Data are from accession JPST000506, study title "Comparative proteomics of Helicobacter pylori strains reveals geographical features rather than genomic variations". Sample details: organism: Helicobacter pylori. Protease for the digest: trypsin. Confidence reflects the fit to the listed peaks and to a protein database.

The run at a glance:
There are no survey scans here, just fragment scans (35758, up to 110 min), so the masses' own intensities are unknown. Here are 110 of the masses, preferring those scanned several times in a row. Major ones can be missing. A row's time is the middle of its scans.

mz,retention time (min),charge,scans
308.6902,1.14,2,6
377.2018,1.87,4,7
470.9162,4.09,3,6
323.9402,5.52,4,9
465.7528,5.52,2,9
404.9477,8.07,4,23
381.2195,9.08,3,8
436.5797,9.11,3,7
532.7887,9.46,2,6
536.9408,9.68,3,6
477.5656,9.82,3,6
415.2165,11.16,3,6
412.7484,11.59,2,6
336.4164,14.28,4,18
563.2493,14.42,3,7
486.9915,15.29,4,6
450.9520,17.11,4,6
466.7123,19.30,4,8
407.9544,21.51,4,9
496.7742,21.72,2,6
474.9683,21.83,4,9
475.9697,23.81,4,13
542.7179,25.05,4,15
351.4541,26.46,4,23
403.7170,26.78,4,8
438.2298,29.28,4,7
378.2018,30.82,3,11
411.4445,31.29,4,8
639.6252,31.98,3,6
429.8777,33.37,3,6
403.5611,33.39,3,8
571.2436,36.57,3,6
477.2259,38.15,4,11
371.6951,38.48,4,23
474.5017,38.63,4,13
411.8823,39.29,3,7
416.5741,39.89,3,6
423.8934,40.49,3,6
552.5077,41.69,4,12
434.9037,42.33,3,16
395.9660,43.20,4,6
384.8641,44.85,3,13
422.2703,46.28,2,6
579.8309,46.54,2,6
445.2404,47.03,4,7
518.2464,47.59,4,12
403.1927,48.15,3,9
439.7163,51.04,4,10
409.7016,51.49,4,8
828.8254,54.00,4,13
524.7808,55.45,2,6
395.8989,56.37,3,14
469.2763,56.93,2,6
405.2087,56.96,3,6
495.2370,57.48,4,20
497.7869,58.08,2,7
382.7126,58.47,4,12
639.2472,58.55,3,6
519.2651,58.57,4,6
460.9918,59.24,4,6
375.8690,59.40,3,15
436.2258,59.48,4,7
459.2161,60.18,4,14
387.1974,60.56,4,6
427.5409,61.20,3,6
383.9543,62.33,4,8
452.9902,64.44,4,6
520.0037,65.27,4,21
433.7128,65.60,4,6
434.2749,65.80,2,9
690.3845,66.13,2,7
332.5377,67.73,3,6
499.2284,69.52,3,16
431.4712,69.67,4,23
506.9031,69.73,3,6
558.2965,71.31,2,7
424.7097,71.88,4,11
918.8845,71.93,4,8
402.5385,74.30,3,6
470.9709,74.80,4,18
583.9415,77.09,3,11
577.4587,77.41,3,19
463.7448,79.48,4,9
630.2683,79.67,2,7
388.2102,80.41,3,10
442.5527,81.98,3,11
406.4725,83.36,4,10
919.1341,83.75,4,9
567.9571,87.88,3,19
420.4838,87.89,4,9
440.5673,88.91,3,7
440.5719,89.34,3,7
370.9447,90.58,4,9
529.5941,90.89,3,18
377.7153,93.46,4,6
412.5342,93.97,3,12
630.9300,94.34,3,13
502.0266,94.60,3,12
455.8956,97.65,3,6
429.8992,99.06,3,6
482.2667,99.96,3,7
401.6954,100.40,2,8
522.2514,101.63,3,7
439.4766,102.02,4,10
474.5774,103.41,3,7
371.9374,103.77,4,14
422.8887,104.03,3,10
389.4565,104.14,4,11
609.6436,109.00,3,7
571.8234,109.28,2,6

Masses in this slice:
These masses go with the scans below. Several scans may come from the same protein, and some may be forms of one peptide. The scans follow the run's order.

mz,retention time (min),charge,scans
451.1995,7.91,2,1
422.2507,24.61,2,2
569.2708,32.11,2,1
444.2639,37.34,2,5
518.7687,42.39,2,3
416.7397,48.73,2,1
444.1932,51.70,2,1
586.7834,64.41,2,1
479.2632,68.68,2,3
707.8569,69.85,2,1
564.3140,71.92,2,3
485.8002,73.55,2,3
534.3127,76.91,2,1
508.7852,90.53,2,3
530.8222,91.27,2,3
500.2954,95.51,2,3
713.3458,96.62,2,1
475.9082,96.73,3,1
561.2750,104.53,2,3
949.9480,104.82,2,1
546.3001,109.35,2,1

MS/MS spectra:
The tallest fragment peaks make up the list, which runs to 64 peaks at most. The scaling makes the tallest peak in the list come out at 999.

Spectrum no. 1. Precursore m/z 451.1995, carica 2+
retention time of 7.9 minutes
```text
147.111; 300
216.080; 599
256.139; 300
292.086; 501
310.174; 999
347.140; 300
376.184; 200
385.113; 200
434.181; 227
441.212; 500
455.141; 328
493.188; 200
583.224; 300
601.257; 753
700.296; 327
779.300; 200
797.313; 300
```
Marked peaks:
147.11,y1
310.17,y2
441.21,y3
601.26,y4
347.14,internal SVC[+57.0215]
455.14,internal C[+57.0215]MY
Interpretation: NSVC[+57.0215]MYK
P(correct): 98%

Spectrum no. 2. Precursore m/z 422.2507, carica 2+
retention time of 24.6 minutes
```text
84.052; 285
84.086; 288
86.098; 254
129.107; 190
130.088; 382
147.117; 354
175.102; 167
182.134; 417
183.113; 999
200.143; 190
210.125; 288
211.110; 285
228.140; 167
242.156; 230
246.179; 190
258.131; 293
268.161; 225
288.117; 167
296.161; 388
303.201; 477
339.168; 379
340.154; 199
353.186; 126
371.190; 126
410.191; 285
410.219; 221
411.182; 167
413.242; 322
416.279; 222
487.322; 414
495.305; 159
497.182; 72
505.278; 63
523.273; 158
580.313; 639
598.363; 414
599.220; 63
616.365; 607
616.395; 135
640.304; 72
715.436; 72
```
Marked peaks:
246.18,y2
303.20,y3
416.28,y4
487.32,y5
616.37,y6
715.44,y7
130.09,y1-NH3
598.36,y6-H2O
210.13,b2-H2O
211.11,b2-NH3
339.17,b3-H2O
340.15,b3-NH3
411.18,b4-NH3
580.31,b6-H2O
200.14,a2
413.24,p-H2O 2+
371.19,internal EALG
86.10,Imm-L/I
Interpretation: QVEALGVK
P(correct): 99%

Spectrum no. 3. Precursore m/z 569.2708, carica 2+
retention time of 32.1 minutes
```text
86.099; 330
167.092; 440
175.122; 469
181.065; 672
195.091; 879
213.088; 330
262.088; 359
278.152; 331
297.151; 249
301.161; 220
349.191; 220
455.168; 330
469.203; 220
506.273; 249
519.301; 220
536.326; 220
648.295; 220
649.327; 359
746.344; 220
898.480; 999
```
Marked peaks:
278.15,y2
349.19,y3
649.33,y6
262.09,b2
746.34,y7-NH3
86.10,Imm-L/I
Interpretation: NM[+15.9949]LNSVNAMK
P(correct): 90%

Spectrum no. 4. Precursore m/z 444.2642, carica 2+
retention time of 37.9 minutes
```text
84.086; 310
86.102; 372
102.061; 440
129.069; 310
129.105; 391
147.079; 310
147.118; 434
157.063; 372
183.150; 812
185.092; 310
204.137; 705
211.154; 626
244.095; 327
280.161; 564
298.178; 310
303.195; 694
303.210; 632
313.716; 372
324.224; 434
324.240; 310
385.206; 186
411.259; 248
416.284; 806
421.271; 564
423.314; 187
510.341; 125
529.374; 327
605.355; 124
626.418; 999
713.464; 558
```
Marked peaks:
204.14,y2
416.28,y4
529.37,y5
626.42,y6
313.72,y6 2+
713.46,y7
157.06,b2-H2O
244.10,b3-H2O
147.08,a2
298.18,internal SPL
411.26,internal SPLI
Interpretation: SSSPLIVGK
P(correct): 99%

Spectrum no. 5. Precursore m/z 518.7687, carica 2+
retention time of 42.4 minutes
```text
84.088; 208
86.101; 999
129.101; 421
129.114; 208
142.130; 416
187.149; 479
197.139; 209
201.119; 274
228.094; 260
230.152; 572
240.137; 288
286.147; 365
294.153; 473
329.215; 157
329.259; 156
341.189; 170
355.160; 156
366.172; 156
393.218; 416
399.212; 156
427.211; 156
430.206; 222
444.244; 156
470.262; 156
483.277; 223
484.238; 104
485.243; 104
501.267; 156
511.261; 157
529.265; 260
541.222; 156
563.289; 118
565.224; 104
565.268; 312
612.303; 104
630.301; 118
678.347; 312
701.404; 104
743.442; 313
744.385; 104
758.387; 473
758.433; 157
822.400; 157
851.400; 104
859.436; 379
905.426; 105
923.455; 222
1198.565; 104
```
Marked peaks:
294.15,y2
393.22,y3
565.27,y5
678.35,y6
822.40,y8
923.46,y9
129.10,y1-H2O
230.15,y2-CH4SO
444.24,y4-CH4SO
501.27,y5-CH4SO
905.43,y9-H2O
Interpretation: LTGSLGDVM[+15.9949]K
P(correct): 99%

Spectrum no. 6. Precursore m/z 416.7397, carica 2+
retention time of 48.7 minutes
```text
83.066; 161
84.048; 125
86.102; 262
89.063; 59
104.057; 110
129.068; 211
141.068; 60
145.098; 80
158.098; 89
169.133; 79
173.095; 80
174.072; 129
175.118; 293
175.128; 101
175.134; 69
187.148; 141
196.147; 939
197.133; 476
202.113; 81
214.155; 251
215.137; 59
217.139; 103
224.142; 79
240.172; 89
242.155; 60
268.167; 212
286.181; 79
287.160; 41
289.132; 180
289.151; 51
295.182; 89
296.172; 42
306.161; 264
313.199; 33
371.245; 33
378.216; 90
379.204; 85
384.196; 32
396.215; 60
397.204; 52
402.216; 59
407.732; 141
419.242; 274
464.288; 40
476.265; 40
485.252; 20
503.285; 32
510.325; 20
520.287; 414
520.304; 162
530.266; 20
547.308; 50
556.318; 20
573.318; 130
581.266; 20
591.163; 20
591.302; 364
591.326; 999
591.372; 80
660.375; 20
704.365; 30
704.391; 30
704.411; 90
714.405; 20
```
Marked peaks:
175.12,y1
306.16,y2
419.24,y3
520.29,y4
591.33,y5
704.41,y6
289.13,y2-NH3
402.22,y3-NH3
573.32,y5-H2O
287.16,y5-H2O 2+
224.14,b2-H2O
397.20,b4-NH3
214.16,a2
407.73,p-H2O 2+
Interpretation: QIATIMR
P(correct): 99%

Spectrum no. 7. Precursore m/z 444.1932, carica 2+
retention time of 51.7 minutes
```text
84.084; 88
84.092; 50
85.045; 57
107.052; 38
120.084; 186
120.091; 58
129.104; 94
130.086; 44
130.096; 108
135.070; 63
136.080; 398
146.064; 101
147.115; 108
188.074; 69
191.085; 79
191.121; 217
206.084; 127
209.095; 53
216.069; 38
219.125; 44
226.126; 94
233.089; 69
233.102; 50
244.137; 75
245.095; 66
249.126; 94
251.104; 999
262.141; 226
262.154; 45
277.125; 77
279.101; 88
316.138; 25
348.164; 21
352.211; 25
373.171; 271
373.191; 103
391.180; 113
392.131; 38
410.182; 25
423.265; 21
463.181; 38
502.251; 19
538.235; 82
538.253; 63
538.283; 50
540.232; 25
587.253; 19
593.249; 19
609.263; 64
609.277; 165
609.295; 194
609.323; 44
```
Marked peaks:
147.12,y1
262.14,y2
391.18,y3
538.25,y4
609.30,y5
279.10,b2
129.10,y1-H2O
130.09,y1-NH3
373.17,y3-H2O
251.10,a2
120.08,Imm-F
Interpretation: DYAFEDK
P(correct): 98%

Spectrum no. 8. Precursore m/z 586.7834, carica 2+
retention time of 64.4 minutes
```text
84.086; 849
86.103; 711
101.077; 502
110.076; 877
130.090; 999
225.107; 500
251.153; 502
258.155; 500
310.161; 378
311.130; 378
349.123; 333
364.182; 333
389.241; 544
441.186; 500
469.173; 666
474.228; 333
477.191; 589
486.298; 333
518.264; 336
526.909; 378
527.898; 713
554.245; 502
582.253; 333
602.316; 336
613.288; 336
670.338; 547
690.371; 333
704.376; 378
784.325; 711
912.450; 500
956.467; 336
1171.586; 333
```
Marked peaks:
389.24,y3
469.17,b4
582.25,b5
784.33,b7
Interpretation: SEDHLMALEK
P(correct): 35%

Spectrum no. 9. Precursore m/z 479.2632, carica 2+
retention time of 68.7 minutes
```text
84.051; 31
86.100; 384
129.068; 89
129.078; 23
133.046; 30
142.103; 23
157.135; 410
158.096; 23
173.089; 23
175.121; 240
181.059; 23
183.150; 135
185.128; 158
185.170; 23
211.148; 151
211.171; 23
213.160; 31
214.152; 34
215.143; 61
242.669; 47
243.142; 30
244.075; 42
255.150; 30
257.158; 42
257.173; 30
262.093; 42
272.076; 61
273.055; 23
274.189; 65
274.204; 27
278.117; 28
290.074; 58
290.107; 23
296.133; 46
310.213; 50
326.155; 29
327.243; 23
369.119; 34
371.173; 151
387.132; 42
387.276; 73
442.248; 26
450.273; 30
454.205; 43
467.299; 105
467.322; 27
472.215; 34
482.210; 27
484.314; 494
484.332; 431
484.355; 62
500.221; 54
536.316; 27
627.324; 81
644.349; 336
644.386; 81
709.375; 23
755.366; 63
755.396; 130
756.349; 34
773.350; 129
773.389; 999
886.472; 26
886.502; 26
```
Marked peaks:
175.12,y1
274.19,y2
387.28,y3
484.33,y4
242.67,y4 2+
644.35,y5
773.39,y6
886.47,y7
185.13,b2
158.10,y1-NH3
257.16,y2-NH3
467.30,y4-NH3
627.32,y5-NH3
755.40,y6-H2O
157.14,a2
213.16,internal LV
310.21,internal PLV
500.22,internal IEC[+57.0215]P
Interpretation: AIEC[+57.0215]PLVR
P(correct): 99%

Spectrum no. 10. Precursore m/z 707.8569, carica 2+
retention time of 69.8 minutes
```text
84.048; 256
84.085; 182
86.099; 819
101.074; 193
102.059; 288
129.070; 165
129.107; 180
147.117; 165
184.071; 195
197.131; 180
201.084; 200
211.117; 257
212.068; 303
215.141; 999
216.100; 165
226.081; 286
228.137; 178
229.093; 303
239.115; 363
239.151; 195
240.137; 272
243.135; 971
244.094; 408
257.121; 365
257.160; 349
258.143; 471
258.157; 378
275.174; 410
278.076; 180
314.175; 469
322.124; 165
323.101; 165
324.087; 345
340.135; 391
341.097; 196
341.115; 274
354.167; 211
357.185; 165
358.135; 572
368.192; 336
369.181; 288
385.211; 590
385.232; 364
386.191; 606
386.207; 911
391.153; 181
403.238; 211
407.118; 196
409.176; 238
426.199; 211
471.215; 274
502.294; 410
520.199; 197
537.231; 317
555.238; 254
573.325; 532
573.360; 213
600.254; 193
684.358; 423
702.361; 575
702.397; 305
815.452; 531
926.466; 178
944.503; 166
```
Marked peaks:
275.17,y2
502.29,y4
573.33,y5
702.36,y6
815.45,y7
944.50,y8
243.14,b2
471.22,b4
600.25,b5
257.16,y2-H2O
258.14,y2-NH3
386.21,y3-NH3
684.36,y6-H2O
215.14,a2
358.14,internal ENN
86.10,Imm-L/I
Interpretation: LENNELEAVQQK
P(correct): 99%

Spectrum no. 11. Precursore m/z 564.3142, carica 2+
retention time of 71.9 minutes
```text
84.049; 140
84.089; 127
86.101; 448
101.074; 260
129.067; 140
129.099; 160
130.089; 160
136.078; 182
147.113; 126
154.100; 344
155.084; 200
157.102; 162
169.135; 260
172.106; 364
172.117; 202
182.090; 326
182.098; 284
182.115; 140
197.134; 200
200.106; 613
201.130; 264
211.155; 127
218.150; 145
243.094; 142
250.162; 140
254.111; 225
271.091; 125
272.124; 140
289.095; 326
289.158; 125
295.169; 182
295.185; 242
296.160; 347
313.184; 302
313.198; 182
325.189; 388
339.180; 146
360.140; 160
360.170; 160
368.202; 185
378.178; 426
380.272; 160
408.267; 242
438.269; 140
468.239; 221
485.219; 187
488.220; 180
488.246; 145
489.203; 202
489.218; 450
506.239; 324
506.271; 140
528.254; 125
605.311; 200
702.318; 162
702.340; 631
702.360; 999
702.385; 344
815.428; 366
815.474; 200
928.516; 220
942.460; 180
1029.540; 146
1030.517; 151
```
Marked peaks:
147.11,y1
218.15,y2
378.18,y3
506.24,y4
605.31,y5
702.36,y6
928.52,y8
200.11,b2
313.18,b3
360.17,y3-H2O
489.22,y4-NH3
182.09,b2-H2O
296.16,b3-NH3
408.27,b4-H2O
172.11,a2
325.19,internal PVQ
438.27,internal LPVQ
485.22,internal PVQC[+57.0215]
Interpretation: QAILPVQC[+57.0215]AK
P(correct): 99%

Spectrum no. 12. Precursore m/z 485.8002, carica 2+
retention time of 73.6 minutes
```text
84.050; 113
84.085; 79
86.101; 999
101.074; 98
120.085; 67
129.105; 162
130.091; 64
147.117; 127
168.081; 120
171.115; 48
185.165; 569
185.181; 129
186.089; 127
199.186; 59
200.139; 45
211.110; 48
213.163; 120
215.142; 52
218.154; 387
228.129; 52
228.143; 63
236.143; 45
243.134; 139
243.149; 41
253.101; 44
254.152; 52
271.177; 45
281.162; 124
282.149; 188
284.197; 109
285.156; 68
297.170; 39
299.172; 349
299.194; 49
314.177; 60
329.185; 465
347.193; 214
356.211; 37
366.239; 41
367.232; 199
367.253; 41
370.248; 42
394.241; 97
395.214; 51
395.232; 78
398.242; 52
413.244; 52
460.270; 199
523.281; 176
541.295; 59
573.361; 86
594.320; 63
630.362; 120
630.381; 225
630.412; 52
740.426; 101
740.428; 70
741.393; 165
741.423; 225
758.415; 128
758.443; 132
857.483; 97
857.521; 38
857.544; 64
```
Marked peaks:
218.15,y2
347.19,y3
460.27,y4
573.36,y5
630.38,y6
758.44,y7
857.52,y8
213.16,b2
398.24,b4
200.14,y2-H2O
329.19,y3-H2O
740.43,y7-H2O
741.42,y7-NH3
185.17,a2
370.25,a4
284.20,internal GLI
285.16,internal VQG
299.17,internal QGL
Interpretation: IVQGLIEAK
P(correct): 99%

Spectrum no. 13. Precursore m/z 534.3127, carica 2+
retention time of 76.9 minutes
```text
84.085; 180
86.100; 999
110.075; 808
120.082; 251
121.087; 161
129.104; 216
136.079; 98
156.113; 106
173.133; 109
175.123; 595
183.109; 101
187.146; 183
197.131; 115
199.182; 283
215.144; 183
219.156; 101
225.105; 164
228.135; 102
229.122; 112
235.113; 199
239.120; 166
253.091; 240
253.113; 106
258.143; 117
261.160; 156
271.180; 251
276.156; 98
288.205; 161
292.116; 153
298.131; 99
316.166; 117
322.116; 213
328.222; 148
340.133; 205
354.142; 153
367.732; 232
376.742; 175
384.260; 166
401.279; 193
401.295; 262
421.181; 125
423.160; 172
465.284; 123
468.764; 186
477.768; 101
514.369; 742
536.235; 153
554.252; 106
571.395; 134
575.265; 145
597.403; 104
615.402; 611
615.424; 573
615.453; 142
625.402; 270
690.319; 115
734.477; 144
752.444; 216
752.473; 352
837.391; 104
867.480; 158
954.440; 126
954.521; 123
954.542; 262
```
Marked peaks:
288.21,y2
401.30,y3
514.37,y4
615.42,y5
752.47,y6
376.74,y6 2+
954.54,y8
477.77,y8 2+
554.25,b5
271.18,y2-NH3
384.26,y3-NH3
597.40,y5-H2O
734.48,y6-H2O
367.73,y6-H2O 2+
468.76,y8-H2O 2+
183.11,b2-H2O
328.22,internal TLL
354.14,internal DHT
465.28,internal HTLL
Interpretation: ISDHTLLIR
P(correct): 99%

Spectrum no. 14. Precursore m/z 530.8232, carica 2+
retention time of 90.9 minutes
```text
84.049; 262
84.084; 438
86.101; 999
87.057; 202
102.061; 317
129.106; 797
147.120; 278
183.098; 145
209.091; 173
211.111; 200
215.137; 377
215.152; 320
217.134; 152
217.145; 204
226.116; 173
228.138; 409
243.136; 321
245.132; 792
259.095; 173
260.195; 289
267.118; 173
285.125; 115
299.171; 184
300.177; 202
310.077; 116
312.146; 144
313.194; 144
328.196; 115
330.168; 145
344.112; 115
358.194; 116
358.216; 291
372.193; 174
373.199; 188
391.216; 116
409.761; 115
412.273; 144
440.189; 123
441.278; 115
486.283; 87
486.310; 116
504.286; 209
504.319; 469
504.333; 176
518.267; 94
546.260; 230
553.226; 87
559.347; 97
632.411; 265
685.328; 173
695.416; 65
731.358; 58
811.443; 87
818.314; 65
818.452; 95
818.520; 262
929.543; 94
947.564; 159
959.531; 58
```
Marked peaks:
260.20,y2
504.32,y4
632.41,y5
818.52,y7
409.76,y7 2+
947.56,y8
243.14,b2
330.17,b3
486.31,y4-H2O
929.54,y8-H2O
215.14,a2
Interpretation: LESVKPFLK
P(correct): 99%

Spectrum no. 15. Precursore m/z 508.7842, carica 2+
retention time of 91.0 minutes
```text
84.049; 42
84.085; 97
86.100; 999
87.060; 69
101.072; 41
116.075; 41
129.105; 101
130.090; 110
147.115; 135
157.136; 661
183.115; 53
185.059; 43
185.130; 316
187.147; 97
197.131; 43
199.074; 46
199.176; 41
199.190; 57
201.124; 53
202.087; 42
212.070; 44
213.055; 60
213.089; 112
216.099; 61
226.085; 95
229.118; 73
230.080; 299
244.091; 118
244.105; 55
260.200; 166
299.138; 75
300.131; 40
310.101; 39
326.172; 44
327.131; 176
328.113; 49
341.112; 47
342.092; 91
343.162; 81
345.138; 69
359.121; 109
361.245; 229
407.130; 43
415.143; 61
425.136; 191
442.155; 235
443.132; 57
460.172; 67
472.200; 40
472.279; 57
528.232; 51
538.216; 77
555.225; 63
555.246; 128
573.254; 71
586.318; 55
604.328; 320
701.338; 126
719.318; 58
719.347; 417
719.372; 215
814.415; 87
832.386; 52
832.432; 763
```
Marked peaks:
147.12,y1
260.20,y2
361.25,y3
604.33,y5
719.35,y6
832.43,y7
185.13,b2
472.28,y4-H2O
586.32,y5-H2O
701.34,y6-H2O
814.42,y7-H2O
157.14,a2
327.13,internal NET-H2O
341.11,internal DNE-H2O
343.16,internal LDN
345.14,internal NET
359.12,internal DNE
Interpretation: ALLDNETLK
P(correct): 99%

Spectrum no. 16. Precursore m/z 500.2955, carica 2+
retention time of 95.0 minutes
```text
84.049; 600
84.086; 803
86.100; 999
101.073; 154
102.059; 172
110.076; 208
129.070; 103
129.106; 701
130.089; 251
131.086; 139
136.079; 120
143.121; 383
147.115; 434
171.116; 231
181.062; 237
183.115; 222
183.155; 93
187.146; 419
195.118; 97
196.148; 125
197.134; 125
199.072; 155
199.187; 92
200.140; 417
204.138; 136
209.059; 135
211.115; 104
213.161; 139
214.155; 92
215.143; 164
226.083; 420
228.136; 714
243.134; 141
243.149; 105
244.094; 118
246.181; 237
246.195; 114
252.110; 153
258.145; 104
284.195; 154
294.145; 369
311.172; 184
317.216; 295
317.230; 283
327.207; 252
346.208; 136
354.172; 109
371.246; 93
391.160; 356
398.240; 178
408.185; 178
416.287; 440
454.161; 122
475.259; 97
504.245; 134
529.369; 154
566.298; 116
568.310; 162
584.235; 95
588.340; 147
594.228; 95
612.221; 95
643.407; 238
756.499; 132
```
Marked peaks:
147.12,y1
246.18,y2
317.22,y3
416.29,y4
529.37,y5
643.41,y6
756.50,y7
244.09,b2
226.08,b2-H2O
566.30,b5-H2O
Interpretation: ENLNIVAVK
P(correct): 99%

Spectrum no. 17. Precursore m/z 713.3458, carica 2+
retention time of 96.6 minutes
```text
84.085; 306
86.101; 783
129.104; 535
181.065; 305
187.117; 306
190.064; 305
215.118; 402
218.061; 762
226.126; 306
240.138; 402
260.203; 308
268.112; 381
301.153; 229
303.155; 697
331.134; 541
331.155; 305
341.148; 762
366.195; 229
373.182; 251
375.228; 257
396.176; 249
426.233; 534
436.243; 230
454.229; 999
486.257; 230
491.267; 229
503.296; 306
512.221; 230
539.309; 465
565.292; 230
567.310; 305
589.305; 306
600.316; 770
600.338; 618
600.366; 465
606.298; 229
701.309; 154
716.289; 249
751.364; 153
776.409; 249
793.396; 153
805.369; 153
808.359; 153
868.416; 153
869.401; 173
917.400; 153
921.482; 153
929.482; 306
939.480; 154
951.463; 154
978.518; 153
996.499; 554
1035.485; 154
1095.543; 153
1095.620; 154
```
Marked peaks:
606.30,y5
776.41,y7
939.48,y8
996.50,y9
218.06,b2
921.48,y8-H2O
190.06,a2
Interpretation: C[+57.0215]GIVGYIGDSEKK
P(correct): 90%

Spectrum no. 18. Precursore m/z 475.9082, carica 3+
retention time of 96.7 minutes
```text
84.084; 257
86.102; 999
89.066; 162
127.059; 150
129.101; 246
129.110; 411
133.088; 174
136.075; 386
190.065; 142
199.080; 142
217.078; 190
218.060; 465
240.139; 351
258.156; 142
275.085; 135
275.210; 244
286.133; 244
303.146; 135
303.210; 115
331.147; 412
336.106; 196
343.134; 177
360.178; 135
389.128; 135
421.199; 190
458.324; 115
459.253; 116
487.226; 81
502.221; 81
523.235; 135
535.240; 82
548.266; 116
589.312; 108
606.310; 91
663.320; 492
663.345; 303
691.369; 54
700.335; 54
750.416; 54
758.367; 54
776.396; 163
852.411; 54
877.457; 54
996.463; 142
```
Marked peaks:
275.21,y2
606.31,y5
663.32,y6
218.06,b2
331.15,b3
487.23,b5
129.10,y1-H2O
190.07,a2
303.15,a3
389.13,internal GDSE
136.08,Imm-Y
Interpretation: C[+57.0215]GIVGYIGDSEKK
P(correct): 99%

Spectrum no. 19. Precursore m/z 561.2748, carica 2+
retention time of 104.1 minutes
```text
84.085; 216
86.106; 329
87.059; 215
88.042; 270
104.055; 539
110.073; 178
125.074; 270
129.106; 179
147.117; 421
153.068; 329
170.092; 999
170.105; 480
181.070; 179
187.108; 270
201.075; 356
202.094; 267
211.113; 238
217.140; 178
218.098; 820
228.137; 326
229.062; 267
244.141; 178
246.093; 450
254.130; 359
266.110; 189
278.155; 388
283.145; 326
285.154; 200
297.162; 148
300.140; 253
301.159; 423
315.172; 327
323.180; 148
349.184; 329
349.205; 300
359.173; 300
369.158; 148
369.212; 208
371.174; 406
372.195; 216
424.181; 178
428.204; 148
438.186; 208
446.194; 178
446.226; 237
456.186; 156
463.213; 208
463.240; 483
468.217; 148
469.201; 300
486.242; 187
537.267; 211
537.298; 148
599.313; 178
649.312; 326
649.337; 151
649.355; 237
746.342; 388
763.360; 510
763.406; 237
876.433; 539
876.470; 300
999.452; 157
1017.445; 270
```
Against scan 3, this peptide measures about 15.99 Da lighter. Shared peaks include scan 3's y2, y3 and y6. Moved by the same mass: scan 3's b2 to 246.09.
Marked peaks:
147.12,y1
278.16,y2
349.18,y3
463.24,y4
649.34,y6
876.47,y8
246.09,b2
359.17,b3
746.34,y7-NH3
229.06,b2-NH3
456.19,b4-NH3
218.10,a2
104.06,Imm-M
Interpretation: NMLNSVNAMK
P(correct): 99%

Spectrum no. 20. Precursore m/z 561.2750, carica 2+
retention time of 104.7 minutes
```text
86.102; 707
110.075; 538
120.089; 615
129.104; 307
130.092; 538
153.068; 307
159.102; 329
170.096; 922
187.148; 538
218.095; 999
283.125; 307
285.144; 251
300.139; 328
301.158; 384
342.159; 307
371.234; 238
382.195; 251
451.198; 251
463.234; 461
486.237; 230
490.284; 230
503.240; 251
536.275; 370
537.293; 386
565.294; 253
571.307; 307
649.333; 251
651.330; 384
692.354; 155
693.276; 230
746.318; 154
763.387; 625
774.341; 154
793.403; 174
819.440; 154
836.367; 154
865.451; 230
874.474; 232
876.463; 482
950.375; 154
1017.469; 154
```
Same precursor as scan 19. Shared peaks include that scan's y4, y6 and y8.
Marked peaks:
463.23,y4
649.33,y6
763.39,y7
382.20,y7 2+
876.46,y8
129.10,y1-H2O
218.10,a2
Interpretation: NMLNSVNAMK
P(correct): 90%

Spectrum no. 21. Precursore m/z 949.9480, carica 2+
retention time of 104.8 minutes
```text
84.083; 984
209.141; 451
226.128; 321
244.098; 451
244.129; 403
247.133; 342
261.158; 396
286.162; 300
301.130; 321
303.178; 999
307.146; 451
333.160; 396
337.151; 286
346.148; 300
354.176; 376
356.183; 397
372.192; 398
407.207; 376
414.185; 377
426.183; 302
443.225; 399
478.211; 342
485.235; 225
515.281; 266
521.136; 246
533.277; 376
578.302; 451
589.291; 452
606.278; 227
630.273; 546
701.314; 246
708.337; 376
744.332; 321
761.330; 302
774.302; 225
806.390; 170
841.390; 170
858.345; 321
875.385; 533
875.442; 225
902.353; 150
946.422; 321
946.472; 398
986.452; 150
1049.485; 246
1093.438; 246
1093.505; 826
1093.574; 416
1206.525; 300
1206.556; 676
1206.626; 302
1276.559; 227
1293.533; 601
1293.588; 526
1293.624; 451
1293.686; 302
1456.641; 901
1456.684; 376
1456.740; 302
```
Marked peaks:
303.18,y2
533.28,y4
875.39,y7
946.42,y8
1093.51,y9
1293.62,y11
1456.68,y12
244.13,b2
372.19,b3
443.23,b4
606.28,b5
806.39,b7
630.27,y5-NH3
744.33,y6-NH3
354.18,b3-H2O
Interpretation: KDQAYSLFANNNTEQR
P(correct): 99%

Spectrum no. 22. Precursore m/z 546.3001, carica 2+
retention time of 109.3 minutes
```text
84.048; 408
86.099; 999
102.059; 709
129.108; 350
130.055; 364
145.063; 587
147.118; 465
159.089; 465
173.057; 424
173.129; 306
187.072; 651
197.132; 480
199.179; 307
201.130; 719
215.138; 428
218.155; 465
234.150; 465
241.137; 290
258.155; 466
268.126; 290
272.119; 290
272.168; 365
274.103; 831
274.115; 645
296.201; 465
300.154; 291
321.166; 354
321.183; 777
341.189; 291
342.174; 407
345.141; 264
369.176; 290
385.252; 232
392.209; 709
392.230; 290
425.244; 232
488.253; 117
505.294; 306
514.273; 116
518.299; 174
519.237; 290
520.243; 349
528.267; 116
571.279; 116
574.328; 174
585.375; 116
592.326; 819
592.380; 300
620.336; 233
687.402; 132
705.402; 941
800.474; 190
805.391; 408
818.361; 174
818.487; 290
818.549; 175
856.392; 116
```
Marked peaks:
392.21,y4
505.29,y5
592.33,y6
705.40,y7
818.49,y8
145.06,b2
274.10,b3
574.33,y6-H2O
687.40,y7-H2O
800.47,y8-H2O
369.18,b4-H2O
300.15,internal GEI
86.10,Imm-L/I
Interpretation: SGEILSLASSK
P(correct): 99%

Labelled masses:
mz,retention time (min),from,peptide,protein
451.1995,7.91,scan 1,NSVC[+57.0215]MYK,Poly E-rich protein (A0A238GTW0)
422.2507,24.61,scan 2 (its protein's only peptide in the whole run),QVEALGVK,gmhA (rests on one peptide)
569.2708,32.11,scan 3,NM[+15.9949]LNSVNAMK,a variant or close relative of glmS
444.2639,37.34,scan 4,SSSPLIVGK,glmS
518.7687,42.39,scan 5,LTGSLGDVM[+15.9949]K,lon
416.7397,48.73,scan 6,QIATIMR,lon
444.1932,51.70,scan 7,DYAFEDK,glmS (or a close relative)
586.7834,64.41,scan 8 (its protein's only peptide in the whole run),SEDHLMALEK (only a guess),"Flagellar assembly protein FliH (A0AB36KE81), if the peptide is right (rests on one peptide)"
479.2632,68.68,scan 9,AIEC[+57.0215]PLVR,a variant or close relative of lon
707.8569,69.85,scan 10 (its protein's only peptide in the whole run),LENNELEAVQQK,ATP F0F1 synthase subunit delta (A0ABD6QZ29) (rests on one peptide)
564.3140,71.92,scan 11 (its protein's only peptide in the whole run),QAILPVQC[+57.0215]AK,prmA (rests on one peptide)
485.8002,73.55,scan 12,IVQGLIEAK,lon
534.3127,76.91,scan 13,ISDHTLLIR,glmS
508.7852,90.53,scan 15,ALLDNETLK,lon
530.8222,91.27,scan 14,LESVKPFLK,lon
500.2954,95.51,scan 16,ENLNIVAVK,a variant or close relative of lon
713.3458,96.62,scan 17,C[+57.0215]GIVGYIGDSEKK,glmS
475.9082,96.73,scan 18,C[+57.0215]GIVGYIGDSEKK,glmS
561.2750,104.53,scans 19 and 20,NMLNSVNAMK,a variant or close relative of glmS
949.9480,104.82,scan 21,KDQAYSLFANNNTEQR,lon
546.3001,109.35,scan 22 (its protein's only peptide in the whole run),SGEILSLASSK,Cell division protein FstI (A0A1Q9JAI1) (rests on one peptide)

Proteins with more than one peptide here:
- Scans 3, 4, 7, 13, 17, 18, 19 and 20: 5 peptides of Glutamine--fructose-6-phosphate aminotransferase [isomerizing] (glmS, Q9ZJ94) or of its close relatives.
- Scans 5, 6, 9, 12, 14, 15, 16 and 21: 8 peptides of Lon protease (lon, A0A6F8EKQ1) or of its close relatives.